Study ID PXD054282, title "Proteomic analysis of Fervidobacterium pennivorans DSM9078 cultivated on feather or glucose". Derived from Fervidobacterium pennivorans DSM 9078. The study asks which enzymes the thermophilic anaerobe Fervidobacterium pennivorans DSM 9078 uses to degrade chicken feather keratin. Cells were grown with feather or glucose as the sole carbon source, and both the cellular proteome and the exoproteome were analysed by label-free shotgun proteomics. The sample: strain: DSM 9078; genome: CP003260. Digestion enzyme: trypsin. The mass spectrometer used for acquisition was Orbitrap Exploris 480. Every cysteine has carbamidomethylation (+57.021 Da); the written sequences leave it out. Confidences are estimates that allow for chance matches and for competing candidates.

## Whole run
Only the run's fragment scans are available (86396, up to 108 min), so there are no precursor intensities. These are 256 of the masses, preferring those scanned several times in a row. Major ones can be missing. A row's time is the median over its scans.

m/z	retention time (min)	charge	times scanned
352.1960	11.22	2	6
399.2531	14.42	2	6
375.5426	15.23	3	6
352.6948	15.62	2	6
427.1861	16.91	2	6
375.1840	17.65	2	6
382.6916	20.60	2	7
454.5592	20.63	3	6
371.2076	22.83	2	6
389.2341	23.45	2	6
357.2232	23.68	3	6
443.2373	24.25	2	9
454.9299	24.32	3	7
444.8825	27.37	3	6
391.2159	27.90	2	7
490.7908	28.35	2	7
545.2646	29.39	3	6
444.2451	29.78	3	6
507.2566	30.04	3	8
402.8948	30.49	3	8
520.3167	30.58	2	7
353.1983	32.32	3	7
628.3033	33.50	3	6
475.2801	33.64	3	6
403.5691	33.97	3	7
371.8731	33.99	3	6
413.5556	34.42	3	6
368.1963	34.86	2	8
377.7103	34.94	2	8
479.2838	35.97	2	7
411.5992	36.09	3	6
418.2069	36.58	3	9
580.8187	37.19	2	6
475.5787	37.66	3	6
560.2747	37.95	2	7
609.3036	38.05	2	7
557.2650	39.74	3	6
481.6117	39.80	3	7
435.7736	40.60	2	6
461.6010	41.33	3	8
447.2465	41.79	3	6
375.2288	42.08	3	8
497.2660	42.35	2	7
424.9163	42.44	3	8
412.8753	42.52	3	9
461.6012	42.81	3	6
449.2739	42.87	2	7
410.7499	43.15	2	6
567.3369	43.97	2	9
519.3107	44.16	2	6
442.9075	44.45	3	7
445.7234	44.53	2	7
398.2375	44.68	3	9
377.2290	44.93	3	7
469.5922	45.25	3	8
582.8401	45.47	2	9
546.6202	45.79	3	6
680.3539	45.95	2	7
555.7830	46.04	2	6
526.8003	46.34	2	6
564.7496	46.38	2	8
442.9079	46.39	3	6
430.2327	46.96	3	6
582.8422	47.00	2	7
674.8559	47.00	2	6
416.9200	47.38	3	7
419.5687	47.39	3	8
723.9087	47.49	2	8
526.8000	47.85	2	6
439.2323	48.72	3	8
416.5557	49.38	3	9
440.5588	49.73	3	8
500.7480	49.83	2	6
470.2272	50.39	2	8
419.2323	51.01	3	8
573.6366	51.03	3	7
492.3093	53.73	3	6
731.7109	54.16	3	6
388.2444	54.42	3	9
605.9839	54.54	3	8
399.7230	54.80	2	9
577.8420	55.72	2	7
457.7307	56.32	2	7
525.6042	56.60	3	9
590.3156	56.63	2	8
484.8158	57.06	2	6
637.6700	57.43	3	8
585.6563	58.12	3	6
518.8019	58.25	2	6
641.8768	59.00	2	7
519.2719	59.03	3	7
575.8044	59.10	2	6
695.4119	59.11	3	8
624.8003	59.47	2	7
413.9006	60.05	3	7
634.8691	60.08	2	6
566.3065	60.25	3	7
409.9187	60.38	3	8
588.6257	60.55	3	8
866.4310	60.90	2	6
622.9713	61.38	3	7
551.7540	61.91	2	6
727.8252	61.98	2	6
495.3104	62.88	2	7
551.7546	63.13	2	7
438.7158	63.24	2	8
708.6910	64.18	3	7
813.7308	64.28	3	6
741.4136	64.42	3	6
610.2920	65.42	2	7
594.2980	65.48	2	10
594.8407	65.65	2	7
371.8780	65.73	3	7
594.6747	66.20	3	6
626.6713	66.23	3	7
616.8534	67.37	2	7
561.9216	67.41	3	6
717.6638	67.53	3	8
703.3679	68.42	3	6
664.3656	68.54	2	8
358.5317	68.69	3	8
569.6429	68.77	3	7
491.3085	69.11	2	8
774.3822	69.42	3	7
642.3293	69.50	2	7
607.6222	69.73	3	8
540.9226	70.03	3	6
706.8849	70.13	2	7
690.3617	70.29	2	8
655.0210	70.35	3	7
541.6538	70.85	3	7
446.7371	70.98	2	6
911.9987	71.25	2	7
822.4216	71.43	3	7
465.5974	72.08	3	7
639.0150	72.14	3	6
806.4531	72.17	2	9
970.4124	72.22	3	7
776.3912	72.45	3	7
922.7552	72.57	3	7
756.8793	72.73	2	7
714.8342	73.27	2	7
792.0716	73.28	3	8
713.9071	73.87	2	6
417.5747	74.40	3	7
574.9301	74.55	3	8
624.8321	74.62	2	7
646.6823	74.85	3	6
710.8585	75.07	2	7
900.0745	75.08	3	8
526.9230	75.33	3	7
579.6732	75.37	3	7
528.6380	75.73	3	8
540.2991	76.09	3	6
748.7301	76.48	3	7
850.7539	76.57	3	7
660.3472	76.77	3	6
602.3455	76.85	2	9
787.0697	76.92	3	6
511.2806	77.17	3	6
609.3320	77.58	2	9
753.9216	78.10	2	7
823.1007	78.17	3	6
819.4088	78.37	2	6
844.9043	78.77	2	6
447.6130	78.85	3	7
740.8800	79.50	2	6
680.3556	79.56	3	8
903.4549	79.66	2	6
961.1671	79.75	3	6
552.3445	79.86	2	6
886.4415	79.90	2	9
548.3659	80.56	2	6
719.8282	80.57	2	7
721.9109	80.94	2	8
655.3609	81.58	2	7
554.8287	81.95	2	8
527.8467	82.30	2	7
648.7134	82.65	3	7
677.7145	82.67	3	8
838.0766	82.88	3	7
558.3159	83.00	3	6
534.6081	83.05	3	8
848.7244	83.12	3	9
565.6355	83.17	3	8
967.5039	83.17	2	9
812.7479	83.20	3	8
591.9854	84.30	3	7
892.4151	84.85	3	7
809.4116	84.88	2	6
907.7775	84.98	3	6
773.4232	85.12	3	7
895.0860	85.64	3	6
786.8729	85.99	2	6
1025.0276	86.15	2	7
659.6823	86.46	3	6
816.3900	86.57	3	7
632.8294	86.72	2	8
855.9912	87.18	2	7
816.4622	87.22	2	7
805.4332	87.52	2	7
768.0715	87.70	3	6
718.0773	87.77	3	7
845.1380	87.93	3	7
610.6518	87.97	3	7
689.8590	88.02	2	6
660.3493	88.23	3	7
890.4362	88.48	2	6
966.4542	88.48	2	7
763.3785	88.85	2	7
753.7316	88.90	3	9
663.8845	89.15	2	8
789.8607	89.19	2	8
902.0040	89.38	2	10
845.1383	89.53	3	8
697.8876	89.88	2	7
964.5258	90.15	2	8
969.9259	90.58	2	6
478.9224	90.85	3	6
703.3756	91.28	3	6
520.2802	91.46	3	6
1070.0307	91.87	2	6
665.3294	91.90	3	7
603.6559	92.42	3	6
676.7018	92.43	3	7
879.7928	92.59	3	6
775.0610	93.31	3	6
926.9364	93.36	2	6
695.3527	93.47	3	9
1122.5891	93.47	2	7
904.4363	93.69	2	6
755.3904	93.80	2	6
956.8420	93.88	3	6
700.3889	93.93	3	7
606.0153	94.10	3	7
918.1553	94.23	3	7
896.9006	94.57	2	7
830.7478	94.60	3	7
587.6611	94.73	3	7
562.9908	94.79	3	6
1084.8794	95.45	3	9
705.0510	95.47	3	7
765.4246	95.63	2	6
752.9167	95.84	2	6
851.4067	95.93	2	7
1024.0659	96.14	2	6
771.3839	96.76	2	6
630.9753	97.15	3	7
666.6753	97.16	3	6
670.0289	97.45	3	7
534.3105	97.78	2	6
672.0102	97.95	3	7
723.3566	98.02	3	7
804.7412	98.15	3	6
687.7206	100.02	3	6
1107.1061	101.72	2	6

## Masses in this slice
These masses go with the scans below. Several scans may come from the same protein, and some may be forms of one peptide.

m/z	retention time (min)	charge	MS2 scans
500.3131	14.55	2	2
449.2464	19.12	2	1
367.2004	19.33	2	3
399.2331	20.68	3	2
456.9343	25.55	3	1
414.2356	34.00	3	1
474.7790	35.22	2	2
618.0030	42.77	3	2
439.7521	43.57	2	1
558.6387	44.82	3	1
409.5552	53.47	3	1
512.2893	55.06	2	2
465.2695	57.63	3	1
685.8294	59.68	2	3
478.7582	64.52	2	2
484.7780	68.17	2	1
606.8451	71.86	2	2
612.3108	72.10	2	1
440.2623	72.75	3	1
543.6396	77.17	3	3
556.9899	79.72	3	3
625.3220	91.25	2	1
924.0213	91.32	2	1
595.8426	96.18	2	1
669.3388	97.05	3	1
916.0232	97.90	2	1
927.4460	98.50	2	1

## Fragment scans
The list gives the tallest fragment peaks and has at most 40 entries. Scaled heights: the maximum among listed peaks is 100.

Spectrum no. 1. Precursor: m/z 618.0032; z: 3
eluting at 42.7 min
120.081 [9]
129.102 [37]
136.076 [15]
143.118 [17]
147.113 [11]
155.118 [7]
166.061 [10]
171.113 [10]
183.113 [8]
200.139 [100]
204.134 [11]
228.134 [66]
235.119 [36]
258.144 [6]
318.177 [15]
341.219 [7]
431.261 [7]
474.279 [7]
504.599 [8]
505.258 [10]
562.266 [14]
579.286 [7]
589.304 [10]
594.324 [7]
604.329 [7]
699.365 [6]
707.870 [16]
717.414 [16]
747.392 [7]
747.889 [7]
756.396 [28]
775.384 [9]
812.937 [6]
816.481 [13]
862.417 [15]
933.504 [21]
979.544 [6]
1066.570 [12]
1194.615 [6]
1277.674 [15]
Interpreted peaks:
200.14  a2
228.13  b2
129.10  y1-H2O
235.12  internal PH
756.40  y13++
933.50  y8
707.87  y12++
136.08  imm(Y)
318.18  y3
1277.67  y11
204.13  y2
147.11  y1
504.60  y13+++
341.22  b3
747.89  y13-NH3++
431.26  y4
579.29  internal PHSEK
747.39  y13-H2O++
594.32  y5
812.94  y14++
258.14  internal EK
Top candidate: NIIPHSEKPELYINGK
Probability: 99%

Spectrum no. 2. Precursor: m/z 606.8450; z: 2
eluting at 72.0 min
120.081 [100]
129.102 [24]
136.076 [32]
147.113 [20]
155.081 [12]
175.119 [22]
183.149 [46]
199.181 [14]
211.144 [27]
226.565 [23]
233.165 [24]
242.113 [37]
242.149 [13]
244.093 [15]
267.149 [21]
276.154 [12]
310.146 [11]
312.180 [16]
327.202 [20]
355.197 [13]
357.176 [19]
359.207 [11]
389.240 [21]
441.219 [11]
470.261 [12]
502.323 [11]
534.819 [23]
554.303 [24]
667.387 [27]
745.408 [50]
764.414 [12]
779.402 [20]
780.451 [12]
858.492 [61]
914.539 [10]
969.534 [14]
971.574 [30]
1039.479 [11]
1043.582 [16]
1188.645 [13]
Interpreted peaks:
858.49  y7
745.41  y6
242.11  b3
971.57  y8
129.10  y1-H2O
534.82  y9++
389.24  y3
147.11  y1
327.20  a4
357.18  internal INE
355.20  b4
470.26  internal LINE
276.15  y2
502.32  y4
Top candidate: SGPLINEILEK
Probability: 99%
Looks chimeric with: TAHVAELGMEIILEHR, charge 3, m/z 606.99; its peaks: y1 175.12, y2 312.18, y3 441.22, y4 554.30, y5 667.39, b8 779.40

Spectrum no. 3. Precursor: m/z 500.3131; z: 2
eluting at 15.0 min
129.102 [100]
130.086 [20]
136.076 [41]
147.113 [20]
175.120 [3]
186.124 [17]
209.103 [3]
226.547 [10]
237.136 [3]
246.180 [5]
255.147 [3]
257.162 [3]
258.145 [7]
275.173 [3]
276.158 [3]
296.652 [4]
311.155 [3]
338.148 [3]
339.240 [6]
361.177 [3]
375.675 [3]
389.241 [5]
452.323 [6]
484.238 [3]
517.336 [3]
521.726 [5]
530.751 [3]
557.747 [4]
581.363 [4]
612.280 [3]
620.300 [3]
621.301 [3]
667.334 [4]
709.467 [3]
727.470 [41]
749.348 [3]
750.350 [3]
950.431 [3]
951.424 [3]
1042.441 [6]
Interpreted peaks:
129.10  y1-H2O
727.47  y6
147.11  y1
130.09  y1-NH3
258.15  y2-H2O
339.24  internal KPL
452.32  internal PLKL
389.24  y3
581.36  internal PLKLE
709.47  y6-H2O
276.16  y2
517.34  y4
255.15  b3-H2O
Top candidate: SGKPLKLEK
Probability: 99%

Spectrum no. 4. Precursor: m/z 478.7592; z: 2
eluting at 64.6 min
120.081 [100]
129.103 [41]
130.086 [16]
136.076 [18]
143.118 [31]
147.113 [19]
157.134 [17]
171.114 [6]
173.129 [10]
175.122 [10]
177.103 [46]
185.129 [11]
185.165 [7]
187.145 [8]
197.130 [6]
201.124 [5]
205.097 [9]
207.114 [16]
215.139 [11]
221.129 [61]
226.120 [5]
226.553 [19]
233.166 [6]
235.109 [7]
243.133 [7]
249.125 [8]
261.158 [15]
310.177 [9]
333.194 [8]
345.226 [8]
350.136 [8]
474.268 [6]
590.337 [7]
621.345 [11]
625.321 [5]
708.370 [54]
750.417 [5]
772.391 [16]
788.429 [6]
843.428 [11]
Interpreted peaks:
120.08  imm(F)
129.10  y1-H2O
147.11  y1
136.08  imm(Y)
157.13  a2
772.39  y6
130.09  y1-NH3
185.13  b2
843.43  y7
310.18  y2
350.14  internal FSD
625.32  y5
Top candidate: LAFSDIYK
Probability: 99%

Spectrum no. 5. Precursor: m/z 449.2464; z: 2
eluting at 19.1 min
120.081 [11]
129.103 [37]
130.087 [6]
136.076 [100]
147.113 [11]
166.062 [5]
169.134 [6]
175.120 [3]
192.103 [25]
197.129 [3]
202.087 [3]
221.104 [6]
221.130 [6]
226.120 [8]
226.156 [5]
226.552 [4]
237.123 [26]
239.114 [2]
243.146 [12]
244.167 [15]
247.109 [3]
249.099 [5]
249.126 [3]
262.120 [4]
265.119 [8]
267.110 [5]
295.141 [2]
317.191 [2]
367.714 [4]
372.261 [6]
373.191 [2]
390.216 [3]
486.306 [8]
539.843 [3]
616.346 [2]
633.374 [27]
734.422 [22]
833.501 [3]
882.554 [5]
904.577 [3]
Interpreted peaks:
136.08  imm(Y)
129.10  y1-H2O
633.37  y5
237.12  a2
734.42  y6
244.17  y2
243.15  internal NK
120.08  imm(F)
147.11  y1
486.31  y4
265.12  b2
130.09  y1-NH3
221.13  internal TF-CO
372.26  y3
226.16  y2-H2O
262.12  internal FN
367.71  y6++
390.22  internal FNK
247.11  b2-H2O
249.13  internal TF
317.19  y5++
616.35  y5-NH3
Top candidate: YTFNKPK
Probability: 99%

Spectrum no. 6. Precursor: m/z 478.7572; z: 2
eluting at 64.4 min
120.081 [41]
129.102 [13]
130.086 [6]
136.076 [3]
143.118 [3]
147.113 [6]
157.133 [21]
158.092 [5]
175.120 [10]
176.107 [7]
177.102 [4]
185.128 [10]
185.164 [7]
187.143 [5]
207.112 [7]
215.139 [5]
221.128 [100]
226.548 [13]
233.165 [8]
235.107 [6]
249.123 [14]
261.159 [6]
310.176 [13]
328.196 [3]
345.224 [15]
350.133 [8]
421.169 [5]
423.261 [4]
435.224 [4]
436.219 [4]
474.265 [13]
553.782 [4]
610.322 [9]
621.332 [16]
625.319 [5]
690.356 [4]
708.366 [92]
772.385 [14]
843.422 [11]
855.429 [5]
The same precursor as scan 4 and at about the same time. Shared peaks include that scan's b2, y1, y2, y5, y6 and y7.
Interpreted peaks:
120.08  imm(F)
157.13  a2
772.39  y6
310.18  y2
129.10  y1-H2O
843.42  y7
185.13  b2
350.13  internal FSD
130.09  y1-NH3
147.11  y1
625.32  y5
421.17  internal AFSD
423.26  y3
136.08  imm(Y)
Top candidate: LAFSDIYK
Probability: 99%

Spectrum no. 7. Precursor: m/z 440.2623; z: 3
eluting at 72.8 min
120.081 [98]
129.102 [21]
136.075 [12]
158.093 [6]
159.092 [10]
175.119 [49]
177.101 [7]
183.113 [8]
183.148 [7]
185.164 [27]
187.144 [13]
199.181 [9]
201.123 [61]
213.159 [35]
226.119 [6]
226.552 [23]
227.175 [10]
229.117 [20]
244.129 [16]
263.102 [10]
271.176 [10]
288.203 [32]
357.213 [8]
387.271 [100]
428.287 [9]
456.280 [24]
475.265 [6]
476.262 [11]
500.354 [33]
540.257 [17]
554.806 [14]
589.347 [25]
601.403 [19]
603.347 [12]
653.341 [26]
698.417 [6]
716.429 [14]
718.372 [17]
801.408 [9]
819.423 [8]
Interpreted peaks:
387.27  y3
120.08  imm(F)
201.12  internal DL-CO
175.12  y1
213.16  internal LV
500.35  y4
288.20  y2
185.16  internal LV-CO
456.28  b4
229.12  internal DL
601.40  y5
718.37  b6
244.13  b2
716.43  y6
603.35  b5
263.10  internal FD
271.18  y2-NH3
801.41  b7-H2O
428.29  a4
357.21  b3
819.42  b7
698.42  y6-H2O
158.09  y1-NH3
226.12  b2-H2O
Top candidate: KDLVFDTIVLR
Probability: 99%

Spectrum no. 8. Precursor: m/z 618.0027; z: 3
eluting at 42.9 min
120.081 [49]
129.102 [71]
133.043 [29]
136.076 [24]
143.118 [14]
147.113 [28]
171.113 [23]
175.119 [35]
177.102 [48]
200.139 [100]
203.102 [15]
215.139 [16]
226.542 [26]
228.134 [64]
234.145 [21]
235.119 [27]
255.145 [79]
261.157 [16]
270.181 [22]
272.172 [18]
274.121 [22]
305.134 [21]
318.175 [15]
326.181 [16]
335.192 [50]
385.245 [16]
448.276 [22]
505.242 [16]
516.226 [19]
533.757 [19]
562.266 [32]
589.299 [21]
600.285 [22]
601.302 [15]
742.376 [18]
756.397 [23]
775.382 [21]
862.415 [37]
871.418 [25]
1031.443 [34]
Same precursor as scan 1 and at about the same time. The peaks in common include scan 1's b2, y1, y3 and y13++.
Interpreted peaks:
200.14  a2
129.10  y1-H2O
228.13  b2
147.11  y1
136.08  imm(Y)
756.40  y13++
318.18  y3
Top candidate: NIIPHSEKPELYINGK
Probability: 90%

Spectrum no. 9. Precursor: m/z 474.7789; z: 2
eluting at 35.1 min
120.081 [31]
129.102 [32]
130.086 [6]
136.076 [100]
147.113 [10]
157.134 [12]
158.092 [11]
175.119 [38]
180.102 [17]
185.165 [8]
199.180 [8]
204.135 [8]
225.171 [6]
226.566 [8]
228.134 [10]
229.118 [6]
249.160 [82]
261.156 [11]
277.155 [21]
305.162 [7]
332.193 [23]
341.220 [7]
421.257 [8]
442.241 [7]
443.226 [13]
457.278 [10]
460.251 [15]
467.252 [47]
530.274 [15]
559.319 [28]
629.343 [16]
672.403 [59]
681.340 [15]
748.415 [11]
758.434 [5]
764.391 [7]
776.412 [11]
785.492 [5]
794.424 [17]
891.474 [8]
Interpreted peaks:
136.08  imm(Y)
249.16  a2
672.40  y7
129.10  y1-H2O
559.32  y6
332.19  y4
277.16  b2
460.25  y5
443.23  y5-NH3
261.16  y3
228.13  internal VQ
147.11  y1
204.14  y2
341.22  internal IVQ
130.09  y1-NH3
785.49  y8
Top candidate: YIIVQAGGK
Probability: 99%
Looks chimeric with: RIMEVFR, charge 2, m/z 475.77; its peaks: y1 175.12, y3 421.26, b4 530.27, b5 629.34, y5 681.34, b6 776.41, y6 794.42

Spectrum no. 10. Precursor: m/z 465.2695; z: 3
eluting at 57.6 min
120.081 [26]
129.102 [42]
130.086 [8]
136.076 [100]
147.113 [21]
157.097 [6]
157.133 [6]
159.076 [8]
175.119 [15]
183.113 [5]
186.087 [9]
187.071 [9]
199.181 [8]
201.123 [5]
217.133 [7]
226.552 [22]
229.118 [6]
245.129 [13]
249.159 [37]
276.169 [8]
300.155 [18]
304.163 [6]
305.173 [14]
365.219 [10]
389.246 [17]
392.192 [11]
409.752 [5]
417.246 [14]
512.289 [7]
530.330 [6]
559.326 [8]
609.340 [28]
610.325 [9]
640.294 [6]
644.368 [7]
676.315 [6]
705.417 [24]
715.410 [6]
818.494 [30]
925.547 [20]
Interpreted peaks:
136.08  imm(Y)
129.10  y1-H2O
249.16  a2
818.49  y7
705.42  y6
147.11  y1
300.16  internal IDA
187.07  internal DA
159.08  internal DA-CO
130.09  y1-NH3
559.33  y10++
229.12  internal ID
201.12  internal LS
183.11  internal LS-H2O
409.75  y7++
Top candidate: YIDAILSTKLEK
Probability: 90%
Looks chimeric with: LNDKPLANILER, charge 3, m/z 465.94; its peaks: y1 175.12, y2 304.16, y3 417.25, y4 530.33, y5 644.37, y6 715.41, y8 925.55

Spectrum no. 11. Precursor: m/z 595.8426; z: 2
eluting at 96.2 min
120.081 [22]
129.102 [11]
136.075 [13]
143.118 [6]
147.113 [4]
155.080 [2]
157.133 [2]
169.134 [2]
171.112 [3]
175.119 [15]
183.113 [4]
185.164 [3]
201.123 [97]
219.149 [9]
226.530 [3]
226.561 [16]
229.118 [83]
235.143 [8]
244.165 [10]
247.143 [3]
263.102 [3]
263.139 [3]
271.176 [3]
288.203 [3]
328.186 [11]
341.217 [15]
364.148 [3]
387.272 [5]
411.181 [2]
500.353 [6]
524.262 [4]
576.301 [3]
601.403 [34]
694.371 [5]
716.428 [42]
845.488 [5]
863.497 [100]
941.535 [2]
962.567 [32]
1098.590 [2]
Compared with scan 7, the neutral mass is about 128.09 Da lighter. Shared peaks include that scan's y1, y2, y3, y4, y5 and y6. Moved by the same mass: that scan's b3 to 229.12 (b2 here), b4 to 328.19 (b3 here).
Interpreted peaks:
863.50  y7
201.12  a2
229.12  b2
716.43  y6
601.40  y5
962.57  y8
120.08  imm(F)
175.12  y1
328.19  b3
219.15  internal VF-CO
500.35  y4
387.27  y3
845.49  y7-H2O
288.20  y2
364.15  internal FDT
263.10  internal FD
271.18  y2-NH3
247.14  internal VF
Top candidate: DLVFDTIVLR
Probability: 99%

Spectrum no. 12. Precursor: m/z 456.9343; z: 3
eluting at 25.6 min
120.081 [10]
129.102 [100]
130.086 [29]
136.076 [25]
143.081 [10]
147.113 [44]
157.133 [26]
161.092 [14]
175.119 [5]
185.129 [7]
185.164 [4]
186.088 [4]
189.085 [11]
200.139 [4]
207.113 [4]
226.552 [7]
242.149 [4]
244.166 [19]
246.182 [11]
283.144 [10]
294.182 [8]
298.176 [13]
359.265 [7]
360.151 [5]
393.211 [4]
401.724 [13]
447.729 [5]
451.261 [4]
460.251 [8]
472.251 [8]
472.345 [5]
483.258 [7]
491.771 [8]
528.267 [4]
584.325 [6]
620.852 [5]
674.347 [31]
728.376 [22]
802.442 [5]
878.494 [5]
Interpreted peaks:
129.10  y1-H2O
147.11  y1
130.09  y1-NH3
136.08  imm(Y)
246.18  y2
359.27  y3
878.49  y7
620.85  y10++
472.35  y4
451.26  parent-NH3+++
Top candidate: KYAKENYILVK
Probability: 99%

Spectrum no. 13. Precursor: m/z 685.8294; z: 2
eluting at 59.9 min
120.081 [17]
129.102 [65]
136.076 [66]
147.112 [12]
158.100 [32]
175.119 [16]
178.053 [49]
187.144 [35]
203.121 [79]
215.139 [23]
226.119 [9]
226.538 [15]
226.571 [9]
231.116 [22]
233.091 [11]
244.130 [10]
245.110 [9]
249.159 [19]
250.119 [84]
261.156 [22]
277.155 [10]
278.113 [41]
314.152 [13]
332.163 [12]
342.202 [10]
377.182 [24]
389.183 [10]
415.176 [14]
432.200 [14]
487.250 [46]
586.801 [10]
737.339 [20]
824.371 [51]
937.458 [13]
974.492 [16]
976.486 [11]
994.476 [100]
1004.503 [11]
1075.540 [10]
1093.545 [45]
Interpreted peaks:
994.48  y9
250.12  a2
136.08  imm(Y)
824.37  y7
1093.55  y10
278.11  b2
377.18  b3
737.34  y6
120.08  imm(F)
175.12  y1
415.18  y3-NH3
432.20  y3
937.46  y8
1075.54  y10-H2O
Top candidate: NYVGLSGTFPCR
Probability: 99%

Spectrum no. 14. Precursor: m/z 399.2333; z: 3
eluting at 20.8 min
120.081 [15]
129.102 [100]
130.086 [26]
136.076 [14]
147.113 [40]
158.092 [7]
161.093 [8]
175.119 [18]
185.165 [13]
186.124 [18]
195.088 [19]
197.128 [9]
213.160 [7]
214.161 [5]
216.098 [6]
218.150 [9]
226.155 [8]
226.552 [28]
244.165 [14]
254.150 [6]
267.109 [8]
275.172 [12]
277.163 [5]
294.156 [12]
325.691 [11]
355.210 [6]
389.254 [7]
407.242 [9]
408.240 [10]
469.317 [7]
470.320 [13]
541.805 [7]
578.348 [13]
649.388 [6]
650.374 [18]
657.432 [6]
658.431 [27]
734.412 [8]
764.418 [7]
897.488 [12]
Compared with scan 5, the neutral mass is about 298.20 Da heavier. The peaks in common include scan 5's y1, y2 and y6.
Interpreted peaks:
129.10  y1-H2O
147.11  y1
130.09  y1-NH3
120.08  imm(F)
244.17  y2
136.08  imm(Y)
897.49  y7
734.41  y6
226.16  y2-H2O
541.81  y9++
Top candidate: LGKYTFNKPK
Probability: 99%
Looks chimeric with: HGVLLGAK, charge 2, m/z 397.75; its peaks: b2 195.09, y2 218.15, y3 275.17, b3 294.16, b4 407.24, y7 657.43

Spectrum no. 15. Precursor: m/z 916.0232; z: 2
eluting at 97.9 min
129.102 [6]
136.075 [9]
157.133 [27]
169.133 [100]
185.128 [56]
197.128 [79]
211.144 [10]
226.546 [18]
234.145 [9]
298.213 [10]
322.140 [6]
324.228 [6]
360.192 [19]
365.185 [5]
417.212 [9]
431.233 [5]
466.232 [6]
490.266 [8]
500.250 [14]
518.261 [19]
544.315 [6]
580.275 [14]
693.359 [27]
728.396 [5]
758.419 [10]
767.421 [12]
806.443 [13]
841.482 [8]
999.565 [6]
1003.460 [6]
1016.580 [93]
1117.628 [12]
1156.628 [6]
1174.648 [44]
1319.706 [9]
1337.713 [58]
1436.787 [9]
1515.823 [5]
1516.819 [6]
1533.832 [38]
Interpreted peaks:
169.13  internal PV-CO
1016.58  y9
197.13  internal PV
1337.71  y12
185.13  b2
1174.65  y11
1533.83  y14
157.13  a2
693.36  y6
518.26  internal PVYGT
360.19  internal PVY
580.28  y5
806.44  y7
767.42  y14++
1117.63  y10
758.42  y14-H2O++
298.21  b3
211.14  internal IP
417.21  internal PVYG
136.08  imm(Y)
1436.79  y13
1319.71  y12-H2O
234.15  y2
324.23  internal LIP
129.10  y1-H2O
466.23  y4
1156.63  y11-H2O
1516.82  y14-NH3
322.14  internal YGT
1515.82  y14-H2O
365.19  y3
Top candidate: ALIPVYGTPLILNTMSK
Probability: 99%

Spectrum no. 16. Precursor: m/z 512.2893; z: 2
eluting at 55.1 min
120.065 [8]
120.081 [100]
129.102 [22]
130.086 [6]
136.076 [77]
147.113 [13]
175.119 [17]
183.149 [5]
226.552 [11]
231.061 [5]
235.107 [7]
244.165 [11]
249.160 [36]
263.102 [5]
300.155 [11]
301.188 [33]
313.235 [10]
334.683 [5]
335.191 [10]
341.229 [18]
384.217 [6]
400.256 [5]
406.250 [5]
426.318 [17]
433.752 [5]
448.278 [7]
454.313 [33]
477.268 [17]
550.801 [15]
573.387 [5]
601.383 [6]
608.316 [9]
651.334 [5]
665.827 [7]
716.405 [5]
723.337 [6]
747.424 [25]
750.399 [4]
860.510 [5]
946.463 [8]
Relative to scan 10, this peptide measures about 370.22 Da lighter. The peaks in common include that scan's y1. Shifted by that mass: that scan's y6 to 335.19 (y3 here), y7 to 448.28 (y4 here).
Interpreted peaks:
136.08  imm(Y)
249.16  a2
747.42  y7
129.10  y1-H2O
147.11  y1
300.16  internal IDA
335.19  y3
448.28  y4
130.09  y1-NH3
860.51  y8
Top candidate: YIDAILSTK
Probability: 99%

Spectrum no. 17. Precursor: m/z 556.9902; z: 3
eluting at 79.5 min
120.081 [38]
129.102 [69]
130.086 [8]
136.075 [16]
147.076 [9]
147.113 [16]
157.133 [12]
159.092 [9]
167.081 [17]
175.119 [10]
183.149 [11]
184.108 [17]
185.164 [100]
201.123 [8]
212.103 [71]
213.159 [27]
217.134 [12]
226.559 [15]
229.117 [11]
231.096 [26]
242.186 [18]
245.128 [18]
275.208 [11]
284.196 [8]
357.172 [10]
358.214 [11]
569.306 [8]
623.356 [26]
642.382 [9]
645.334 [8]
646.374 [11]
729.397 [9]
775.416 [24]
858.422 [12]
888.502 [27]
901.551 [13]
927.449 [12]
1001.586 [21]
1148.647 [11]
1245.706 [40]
Interpreted peaks:
185.16  a2
212.10  internal PN
129.10  y1-H2O
1245.71  y10
120.08  imm(F)
213.16  b2
888.50  y7
623.36  y10++
775.42  y6
1001.59  y8
242.19  internal IK
245.13  internal PF
184.11  internal PN-CO
147.11  y1
217.13  internal PF-CO
358.21  internal PFL
275.21  y2
646.37  y5
1148.65  y9
569.31  internal PNPFL
130.09  y1-NH3
Top candidate: IVPNPFLLEEEIKK
Probability: 99%

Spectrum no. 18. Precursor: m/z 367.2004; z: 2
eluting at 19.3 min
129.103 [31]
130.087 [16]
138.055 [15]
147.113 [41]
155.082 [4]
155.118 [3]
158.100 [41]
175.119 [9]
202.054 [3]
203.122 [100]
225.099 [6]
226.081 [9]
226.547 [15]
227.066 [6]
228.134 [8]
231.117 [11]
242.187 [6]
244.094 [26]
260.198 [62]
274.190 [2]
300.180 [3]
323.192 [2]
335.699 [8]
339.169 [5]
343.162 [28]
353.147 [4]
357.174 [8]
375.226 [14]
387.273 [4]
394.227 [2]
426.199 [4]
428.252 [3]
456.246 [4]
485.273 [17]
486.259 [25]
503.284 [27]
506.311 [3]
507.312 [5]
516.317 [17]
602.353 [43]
Interpreted peaks: -
Top candidate: no peptide assigned

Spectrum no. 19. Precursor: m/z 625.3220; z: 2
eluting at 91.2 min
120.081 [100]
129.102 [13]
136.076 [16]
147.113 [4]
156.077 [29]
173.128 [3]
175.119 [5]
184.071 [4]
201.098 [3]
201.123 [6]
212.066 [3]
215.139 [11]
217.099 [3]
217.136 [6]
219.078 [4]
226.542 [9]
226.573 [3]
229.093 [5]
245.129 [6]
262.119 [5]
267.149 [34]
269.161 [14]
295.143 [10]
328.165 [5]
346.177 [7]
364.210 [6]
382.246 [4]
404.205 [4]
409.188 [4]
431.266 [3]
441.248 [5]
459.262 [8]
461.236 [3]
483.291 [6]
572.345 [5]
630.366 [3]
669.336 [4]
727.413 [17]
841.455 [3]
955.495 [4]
Interpreted peaks:
120.08  imm(F)
267.15  a2
156.08  y1
727.41  y6
269.16  y2
215.14  internal TI
295.14  b2
459.26  internal PFTI
346.18  internal PFT
483.29  y4
217.14  internal PF-CO
364.21  y6++
245.13  internal PF
262.12  internal FN
328.17  internal PFT-H2O
229.09  internal NN
572.35  internal PFTII
409.19  b3
955.50  y8
382.25  y3
841.46  y7
201.10  internal NN-CO
630.37  y5
Top candidate: FFNNPFTIIH
Probability: 99%

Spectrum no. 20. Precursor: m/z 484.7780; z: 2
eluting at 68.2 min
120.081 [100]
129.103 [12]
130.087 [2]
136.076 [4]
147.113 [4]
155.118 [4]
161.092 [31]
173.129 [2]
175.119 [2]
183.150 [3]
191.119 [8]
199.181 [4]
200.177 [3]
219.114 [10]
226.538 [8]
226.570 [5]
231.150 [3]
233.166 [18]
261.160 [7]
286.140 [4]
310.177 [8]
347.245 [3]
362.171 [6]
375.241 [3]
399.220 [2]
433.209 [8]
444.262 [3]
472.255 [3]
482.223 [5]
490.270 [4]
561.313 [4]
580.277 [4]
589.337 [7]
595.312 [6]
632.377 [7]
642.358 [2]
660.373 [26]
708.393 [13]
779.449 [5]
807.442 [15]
Interpreted peaks:
120.08  imm(F)
233.17  a2
708.39  y6
129.10  y1-H2O
310.18  y2
261.16  b2
595.31  y5
482.22  y4
147.11  y1
136.08  imm(Y)
286.14  internal IGD
130.09  y1-NH3
Top candidate: FIIIGDYK
Probability: 99%

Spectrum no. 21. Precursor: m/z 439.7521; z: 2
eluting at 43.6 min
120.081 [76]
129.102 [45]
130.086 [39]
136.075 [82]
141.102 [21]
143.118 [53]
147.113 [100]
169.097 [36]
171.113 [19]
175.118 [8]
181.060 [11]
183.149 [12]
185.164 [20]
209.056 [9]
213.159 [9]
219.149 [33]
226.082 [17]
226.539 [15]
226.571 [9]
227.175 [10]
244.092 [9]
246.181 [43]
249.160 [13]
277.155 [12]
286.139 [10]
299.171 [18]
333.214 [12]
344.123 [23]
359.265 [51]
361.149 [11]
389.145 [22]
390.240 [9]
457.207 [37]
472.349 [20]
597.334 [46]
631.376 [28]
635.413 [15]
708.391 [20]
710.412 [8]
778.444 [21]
Compared with scan 12, this peptide measures about 490.29 Da lighter. Shared peaks include that scan's y1, y2, y3 and y4.
Interpreted peaks:
147.11  y1
136.08  imm(Y)
359.27  y3
129.10  y1-H2O
246.18  y2
130.09  y1-NH3
389.15  b3-H2O
472.35  y4
226.08  b2-H2O
635.41  y5
244.09  b2
390.24  internal YIL
Top candidate: ENYILVK
Probability: 99%

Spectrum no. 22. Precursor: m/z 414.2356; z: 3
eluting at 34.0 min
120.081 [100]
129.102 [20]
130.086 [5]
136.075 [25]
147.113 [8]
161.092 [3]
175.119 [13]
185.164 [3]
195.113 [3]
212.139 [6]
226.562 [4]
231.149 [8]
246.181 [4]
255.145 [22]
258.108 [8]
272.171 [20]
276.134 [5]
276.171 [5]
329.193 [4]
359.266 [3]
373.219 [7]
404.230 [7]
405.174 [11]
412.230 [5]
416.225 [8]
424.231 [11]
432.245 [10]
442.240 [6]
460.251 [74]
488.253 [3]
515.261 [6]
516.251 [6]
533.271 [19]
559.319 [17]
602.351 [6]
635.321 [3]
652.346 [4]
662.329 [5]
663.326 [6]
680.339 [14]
Against scan 12, this peptide measures about 128.10 Da lighter. Recurring here: scan 12's y1, y2 and y3.
Interpreted peaks:
136.08  imm(Y)
129.10  y1-H2O
147.11  y1
130.09  y1-NH3
246.18  y2
359.27  y3
Top candidate: YAKENYILVK
Probability: 90%
Looks chimeric with: KFQEFVSTPR, charge 3, m/z 413.56; its peaks: y1 175.12, y2 272.17, b2 276.17, y3 373.22, b3 404.23, y4 460.25, b4 533.27, y5 559.32, b5 680.34

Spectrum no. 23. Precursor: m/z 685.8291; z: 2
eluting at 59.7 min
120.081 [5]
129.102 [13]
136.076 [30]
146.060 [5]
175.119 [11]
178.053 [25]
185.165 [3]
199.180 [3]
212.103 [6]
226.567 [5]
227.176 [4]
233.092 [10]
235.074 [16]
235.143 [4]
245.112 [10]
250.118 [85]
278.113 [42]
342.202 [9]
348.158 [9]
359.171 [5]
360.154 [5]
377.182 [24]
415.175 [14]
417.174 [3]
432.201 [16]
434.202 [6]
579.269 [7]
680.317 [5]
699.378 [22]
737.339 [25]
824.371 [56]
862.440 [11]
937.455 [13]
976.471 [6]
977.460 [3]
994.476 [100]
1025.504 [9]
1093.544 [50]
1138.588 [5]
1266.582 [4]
Same precursor as scan 13 and at about the same time. Recurring here: scan 13's b3, y1, y3, y6, y7, y8, y9 and y10.
Interpreted peaks:
994.48  y9
250.12  a2
824.37  y7
1093.54  y10
278.11  b2
136.08  imm(Y)
737.34  y6
377.18  b3
432.20  y3
415.18  y3-NH3
937.46  y8
175.12  y1
579.27  y4
976.47  y9-H2O
434.20  b4
680.32  y5
360.15  b3-NH3
120.08  imm(F)
359.17  b3-H2O
417.17  b4-NH3
Top candidate: NYVGLSGTFPCR
Probability: 99%

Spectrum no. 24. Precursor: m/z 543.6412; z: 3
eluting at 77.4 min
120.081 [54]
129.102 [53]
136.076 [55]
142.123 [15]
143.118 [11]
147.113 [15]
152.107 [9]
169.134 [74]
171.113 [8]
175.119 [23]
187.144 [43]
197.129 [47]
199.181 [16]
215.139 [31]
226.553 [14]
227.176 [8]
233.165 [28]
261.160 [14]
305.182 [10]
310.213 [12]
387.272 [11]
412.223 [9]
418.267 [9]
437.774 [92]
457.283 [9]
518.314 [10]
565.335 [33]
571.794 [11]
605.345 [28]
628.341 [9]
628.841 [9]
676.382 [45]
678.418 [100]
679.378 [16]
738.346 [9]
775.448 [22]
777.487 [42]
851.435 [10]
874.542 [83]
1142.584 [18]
Interpreted peaks:
136.08  imm(Y)
120.08  imm(F)
233.17  a2
175.12  y1
1142.58  y9
679.38  y5
261.16  b2
387.27  y3
571.79  y9++
628.84  y10++ isotope
628.34  y10++
Top candidate: FIIIGDYKYEVLR
Probability: 99%
Looks chimeric with: YKELM[Oxidation]GLVASMVLR, charge 3, m/z 542.63; its peaks: y4 518.31, y5 605.35, y6 676.38, b6 738.35, y7 775.45, b7 851.44

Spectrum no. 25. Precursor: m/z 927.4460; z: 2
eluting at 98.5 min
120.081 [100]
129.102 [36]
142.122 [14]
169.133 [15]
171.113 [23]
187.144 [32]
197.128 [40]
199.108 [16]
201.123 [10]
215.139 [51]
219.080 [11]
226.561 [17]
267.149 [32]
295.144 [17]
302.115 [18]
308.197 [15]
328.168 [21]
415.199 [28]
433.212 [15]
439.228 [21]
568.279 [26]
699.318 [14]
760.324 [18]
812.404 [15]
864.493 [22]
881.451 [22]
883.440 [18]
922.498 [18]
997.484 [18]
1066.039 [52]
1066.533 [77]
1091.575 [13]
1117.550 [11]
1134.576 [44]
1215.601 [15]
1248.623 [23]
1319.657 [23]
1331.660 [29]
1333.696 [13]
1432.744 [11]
Against scan 19, the neutral mass is about 604.25 Da heavier. Recurring here: scan 19's b2. Moved by the same mass: that scan's y1 to 760.32 (y7 here), y6 to 1331.66 (y12 here).
Interpreted peaks:
120.08  imm(F)
267.15  a2
1331.66  y12
760.32  y7
295.14  b2
433.21  y4-H2O
Top candidate: FFNNPFTIIHGDPTFS
Probability: 60%

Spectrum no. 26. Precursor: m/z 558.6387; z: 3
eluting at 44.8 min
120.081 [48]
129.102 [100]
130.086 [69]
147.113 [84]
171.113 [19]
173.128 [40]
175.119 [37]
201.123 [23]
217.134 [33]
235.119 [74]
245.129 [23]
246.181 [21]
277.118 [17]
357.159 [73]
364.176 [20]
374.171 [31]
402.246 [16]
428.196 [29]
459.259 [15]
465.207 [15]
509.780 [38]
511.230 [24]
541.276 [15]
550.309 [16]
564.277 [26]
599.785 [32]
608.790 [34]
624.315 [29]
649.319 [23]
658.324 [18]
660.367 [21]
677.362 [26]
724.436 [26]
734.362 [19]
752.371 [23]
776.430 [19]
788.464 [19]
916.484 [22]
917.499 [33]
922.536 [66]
Interpreted peaks:
129.10  y1-H2O
147.11  y1
235.12  b2
130.09  y1-NH3
922.54  y8
120.08  imm(F)
608.79  b10++
217.13  internal PF-CO
599.79  b10-H2O++
374.17  internal PFE
624.32  b5
564.28  internal PTHEV
677.36  internal PTHEVL
724.44  y6
511.23  b4
245.13  internal PF
752.37  b6
649.32  b11-H2O++
246.18  y2
364.18  b3-H2O
734.36  b6-H2O
658.32  b11++
277.12  internal FE
465.21  internal PTHE
Top candidate: HPFELQPTHEVLVK
Probability: 99%

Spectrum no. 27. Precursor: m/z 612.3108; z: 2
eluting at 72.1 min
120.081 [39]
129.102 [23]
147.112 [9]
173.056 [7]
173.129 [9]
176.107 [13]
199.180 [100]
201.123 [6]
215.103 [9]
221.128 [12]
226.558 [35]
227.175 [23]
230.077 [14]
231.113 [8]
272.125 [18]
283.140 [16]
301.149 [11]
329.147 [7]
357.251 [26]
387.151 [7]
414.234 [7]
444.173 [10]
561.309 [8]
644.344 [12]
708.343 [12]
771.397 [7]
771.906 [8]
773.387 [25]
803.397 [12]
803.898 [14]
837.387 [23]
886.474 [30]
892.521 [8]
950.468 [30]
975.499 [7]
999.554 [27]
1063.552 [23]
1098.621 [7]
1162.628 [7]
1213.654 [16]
Interpreted peaks:
120.08  imm(F)
357.25  y3
129.10  y1-H2O
221.13  a2
147.11  y1
231.11  b2-H2O
975.50  y8
Top candidate: FTENMMLPLK
Probability: 90%
Looks chimeric with: LLGDGVDVLLEM[Oxidation]SGNRK, charge 3, m/z 611.32; its peaks: b2 227.18, y5 561.31, y6 708.34, y7 837.39, y8 950.47, y9 1063.55, y10 1162.63

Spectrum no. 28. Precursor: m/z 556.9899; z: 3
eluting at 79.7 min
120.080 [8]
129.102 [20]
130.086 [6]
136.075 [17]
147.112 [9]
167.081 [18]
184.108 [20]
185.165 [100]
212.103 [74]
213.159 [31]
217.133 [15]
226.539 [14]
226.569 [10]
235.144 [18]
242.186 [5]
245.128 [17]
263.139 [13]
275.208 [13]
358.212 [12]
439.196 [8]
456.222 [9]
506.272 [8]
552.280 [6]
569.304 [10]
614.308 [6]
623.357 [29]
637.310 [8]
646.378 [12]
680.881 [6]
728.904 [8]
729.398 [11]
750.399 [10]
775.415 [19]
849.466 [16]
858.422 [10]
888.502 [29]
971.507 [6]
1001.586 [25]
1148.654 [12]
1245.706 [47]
The same precursor as scan 17 and at about the same time. The peaks in common include that scan's y2, y5, y6, y7, y8, y9, y10 and y10++.
Interpreted peaks:
185.17  a2
212.10  internal PN
1245.71  y10
213.16  b2
623.36  y10++
888.50  y7
1001.59  y8
129.10  y1-H2O
184.11  internal PN-CO
775.42  y6
245.13  internal PF
217.13  internal PF-CO
275.21  y2
358.21  internal PFL
646.38  y5
1148.65  y9
569.30  internal PNPFL
456.22  internal PNPF
147.11  y1
728.90  y12++
120.08  imm(F)
130.09  y1-NH3
242.19  internal IK
Top candidate: IVPNPFLLEEEIKK
Probability: 99%
Looks chimeric with: YVVLMPFSR, charge 2, m/z 556.30; its peaks: b2 263.14, y4 506.27, y5 637.31, y6 750.40, y7 849.47

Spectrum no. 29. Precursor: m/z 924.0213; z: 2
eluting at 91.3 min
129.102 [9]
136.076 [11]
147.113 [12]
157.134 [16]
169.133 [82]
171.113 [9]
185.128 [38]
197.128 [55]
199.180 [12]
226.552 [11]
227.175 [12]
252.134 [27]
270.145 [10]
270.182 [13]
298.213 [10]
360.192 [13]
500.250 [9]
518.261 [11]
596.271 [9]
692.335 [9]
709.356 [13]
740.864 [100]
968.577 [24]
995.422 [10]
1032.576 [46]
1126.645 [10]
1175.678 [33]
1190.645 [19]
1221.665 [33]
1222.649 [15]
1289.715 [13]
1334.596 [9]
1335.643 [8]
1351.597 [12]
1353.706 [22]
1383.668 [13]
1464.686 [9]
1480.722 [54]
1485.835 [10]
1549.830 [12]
Compared with scan 15, the neutral mass is about 16.00 Da heavier. Shared peaks include scan 15's b2 and b3. Moved by the same mass: scan 15's y5 to 596.27, y6 to 709.36, y9 to 1032.58, y11 to 1190.65, y12 to 1353.71.
Interpreted peaks:
1032.58  y9
185.13  b2
968.58  y9-CH4SO
1353.71  y12
1190.65  y11
157.13  a2
709.36  y6
1289.72  y12-CH4SO
360.19  internal PVY
147.11  y1
1549.83  y14
518.26  internal PVYGT
136.08  imm(Y)
298.21  b3
1485.84  y14-CH4SO
1126.65  y11-CH4SO
129.10  y1-H2O
692.34  y6-NH3
596.27  y5
Top candidate: ALIPVYGTPLILNTM[Oxidation]SK
Probability: 99%

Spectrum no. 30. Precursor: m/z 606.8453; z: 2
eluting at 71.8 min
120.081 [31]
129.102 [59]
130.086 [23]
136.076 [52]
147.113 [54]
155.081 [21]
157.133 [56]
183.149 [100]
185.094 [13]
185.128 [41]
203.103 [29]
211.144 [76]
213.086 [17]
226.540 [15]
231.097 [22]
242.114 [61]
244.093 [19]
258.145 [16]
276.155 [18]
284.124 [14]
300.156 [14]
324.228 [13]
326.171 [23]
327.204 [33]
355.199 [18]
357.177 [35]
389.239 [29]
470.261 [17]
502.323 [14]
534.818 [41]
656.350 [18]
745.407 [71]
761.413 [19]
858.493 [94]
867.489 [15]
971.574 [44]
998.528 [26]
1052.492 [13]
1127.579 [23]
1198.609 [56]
The same precursor as scan 2 and at about the same time. Recurring here: that scan's y1, y2, y3, y4, y6, y7, y8 and y9++.
Interpreted peaks:
858.49  y7
745.41  y6
242.11  b3
129.10  y1-H2O
147.11  y1
971.57  y8
534.82  y9++
357.18  internal INE
327.20  a4
389.24  y3
130.09  y1-NH3
355.20  b4
276.16  y2
470.26  internal LINE
258.15  y2-H2O
502.32  y4
324.23  internal PLI
Top candidate: SGPLINEILEK
Probability: 99%
Looks chimeric with: IADPIIAEGFKDQYLK, charge 3, m/z 607.66; its peaks: b2 185.13, b3 300.16, y8 998.53, y9 1127.58, y10 1198.61

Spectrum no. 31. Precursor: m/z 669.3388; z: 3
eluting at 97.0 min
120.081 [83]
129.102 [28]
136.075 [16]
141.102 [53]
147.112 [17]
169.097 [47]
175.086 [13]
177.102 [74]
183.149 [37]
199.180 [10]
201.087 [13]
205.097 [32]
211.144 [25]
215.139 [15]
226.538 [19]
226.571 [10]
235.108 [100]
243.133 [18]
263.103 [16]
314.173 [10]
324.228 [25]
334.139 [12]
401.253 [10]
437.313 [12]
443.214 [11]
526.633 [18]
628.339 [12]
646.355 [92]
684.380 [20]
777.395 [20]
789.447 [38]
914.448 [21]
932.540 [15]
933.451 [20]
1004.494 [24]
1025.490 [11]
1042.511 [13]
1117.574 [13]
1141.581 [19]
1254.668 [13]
Interpreted peaks:
120.08  imm(F)
177.10  a2
205.10  b2
129.10  y1-H2O
1004.49  y8
933.45  y7
147.11  y1
136.08  imm(Y)
1117.57  y9
334.14  b3
443.21  internal ELAE
Top candidate: GFELAELEIAWYNHVSK
Probability: 90%
Looks chimeric with: DFPAPILLVQHMPPGFTK, charge 3, m/z 670.03; its peaks: b2 263.10, y6 646.36, y7 777.40, y8 914.45, y9 1042.51, y10 1141.58, y11 1254.67

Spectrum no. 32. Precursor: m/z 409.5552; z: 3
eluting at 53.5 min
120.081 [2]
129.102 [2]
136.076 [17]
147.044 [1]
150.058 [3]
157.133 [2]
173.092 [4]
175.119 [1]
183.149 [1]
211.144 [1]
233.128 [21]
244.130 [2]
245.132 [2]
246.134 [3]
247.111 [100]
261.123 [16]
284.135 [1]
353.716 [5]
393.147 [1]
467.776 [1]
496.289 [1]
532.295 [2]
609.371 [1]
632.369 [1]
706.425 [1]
Interpreted peaks:
136.08  imm(Y)
532.30  y8++
467.78  y7++
175.12  y1
Top candidate: YEVLRDYLR
Probability: 70%

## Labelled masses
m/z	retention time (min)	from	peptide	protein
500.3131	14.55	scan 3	SGKPLKLEK	Nucleoside-diphosphate-sugar pyrophosphorylase family protein (H9UEH1)
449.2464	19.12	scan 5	YTFNKPK	Nucleoside-diphosphate-sugar pyrophosphorylase family protein (H9UEH1)
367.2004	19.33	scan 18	not assigned	-
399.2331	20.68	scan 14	LGKYTFNKPK	Nucleoside-diphosphate-sugar pyrophosphorylase family protein (H9UEH1)
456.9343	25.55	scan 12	KYAKENYILVK	Nucleoside-diphosphate-sugar pyrophosphorylase family protein (H9UEH1)
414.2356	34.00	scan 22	YAKENYILVK	Nucleoside-diphosphate-sugar pyrophosphorylase family protein (H9UEH1)
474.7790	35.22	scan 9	YIIVQAGGK	Nucleoside-diphosphate-sugar pyrophosphorylase family protein (H9UEH1)
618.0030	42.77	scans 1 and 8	NIIPHSEKPELYINGK	Nucleoside-diphosphate-sugar pyrophosphorylase family protein (H9UEH1)
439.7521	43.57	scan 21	ENYILVK	Nucleoside-diphosphate-sugar pyrophosphorylase family protein (H9UEH1)
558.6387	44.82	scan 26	HPFELQPTHEVLVK	Nucleoside-diphosphate-sugar pyrophosphorylase family protein (H9UEH1)
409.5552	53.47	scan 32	YEVLRDYLR (uncertain)	Nucleoside-diphosphate-sugar pyrophosphorylase family protein (H9UEH1), if the peptide is right
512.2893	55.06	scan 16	YIDAILSTK	tRNA nucleotidyltransferase/poly(A) polymerase (H9UDA9)
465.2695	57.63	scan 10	YIDAILSTKLEK	tRNA nucleotidyltransferase/poly(A) polymerase (H9UDA9)
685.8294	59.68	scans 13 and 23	NYVGLSGTFPCR	Nucleoside-diphosphate-sugar pyrophosphorylase family protein (H9UEH1)
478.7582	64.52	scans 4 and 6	LAFSDIYK	tRNA nucleotidyltransferase/poly(A) polymerase (H9UDA9)
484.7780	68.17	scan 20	FIIIGDYK	Nucleoside-diphosphate-sugar pyrophosphorylase family protein (H9UEH1)
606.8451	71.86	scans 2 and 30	SGPLINEILEK	tRNA nucleotidyltransferase/poly(A) polymerase (H9UDA9)
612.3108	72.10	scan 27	FTENMMLPLK	tRNA nucleotidyltransferase/poly(A) polymerase (H9UDA9)
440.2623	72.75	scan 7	KDLVFDTIVLR	Nucleoside-diphosphate-sugar pyrophosphorylase family protein (H9UEH1)
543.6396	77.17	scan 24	FIIIGDYKYEVLR	Nucleoside-diphosphate-sugar pyrophosphorylase family protein (H9UEH1)
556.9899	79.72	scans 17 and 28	IVPNPFLLEEEIKK	Nucleoside-diphosphate-sugar pyrophosphorylase family protein (H9UEH1)
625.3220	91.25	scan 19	FFNNPFTIIH	Nucleoside-diphosphate-sugar pyrophosphorylase family protein (H9UEH1)
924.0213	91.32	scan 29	ALIPVYGTPLILNTM[Oxidation]SK	Nucleoside-diphosphate-sugar pyrophosphorylase family protein (H9UEH1)
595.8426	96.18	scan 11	DLVFDTIVLR	Nucleoside-diphosphate-sugar pyrophosphorylase family protein (H9UEH1)
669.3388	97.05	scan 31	GFELAELEIAWYNHVSK	Nucleoside-diphosphate-sugar pyrophosphorylase family protein (H9UEH1)
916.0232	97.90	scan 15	ALIPVYGTPLILNTMSK	Nucleoside-diphosphate-sugar pyrophosphorylase family protein (H9UEH1)
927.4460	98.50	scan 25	FFNNPFTIIHGDPTFS (uncertain)	Nucleoside-diphosphate-sugar pyrophosphorylase family protein (H9UEH1), if the peptide is right

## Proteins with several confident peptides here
- Scans 1, 3, 5, 7, 8, 9, 11, 12, 13, 14, 15, 17, 19, 20, 21, 22, 23, 24, 26, 28, 29 and 31: 18 peptides of Nucleoside-diphosphate-sugar pyrophosphorylase family protein (Ferpe_1864, H9UEH1). These scans cover residues 6-14, 18-44, 50-62, 67-77, 123-134, 181-191, 233-249, 260-268, 273-286, 324-353 and 358-367 of its 498 residues. Scans 25 and 32 may belong here too.
- Scans 2, 4, 6, 10, 16, 27 and 30: 5 peptides of tRNA nucleotidyltransferase/poly(A) polymerase (Ferpe_1431, H9UDA9). These scans cover residues 766-775, 782-789, 817-828 and 842-852 of its 891 residues.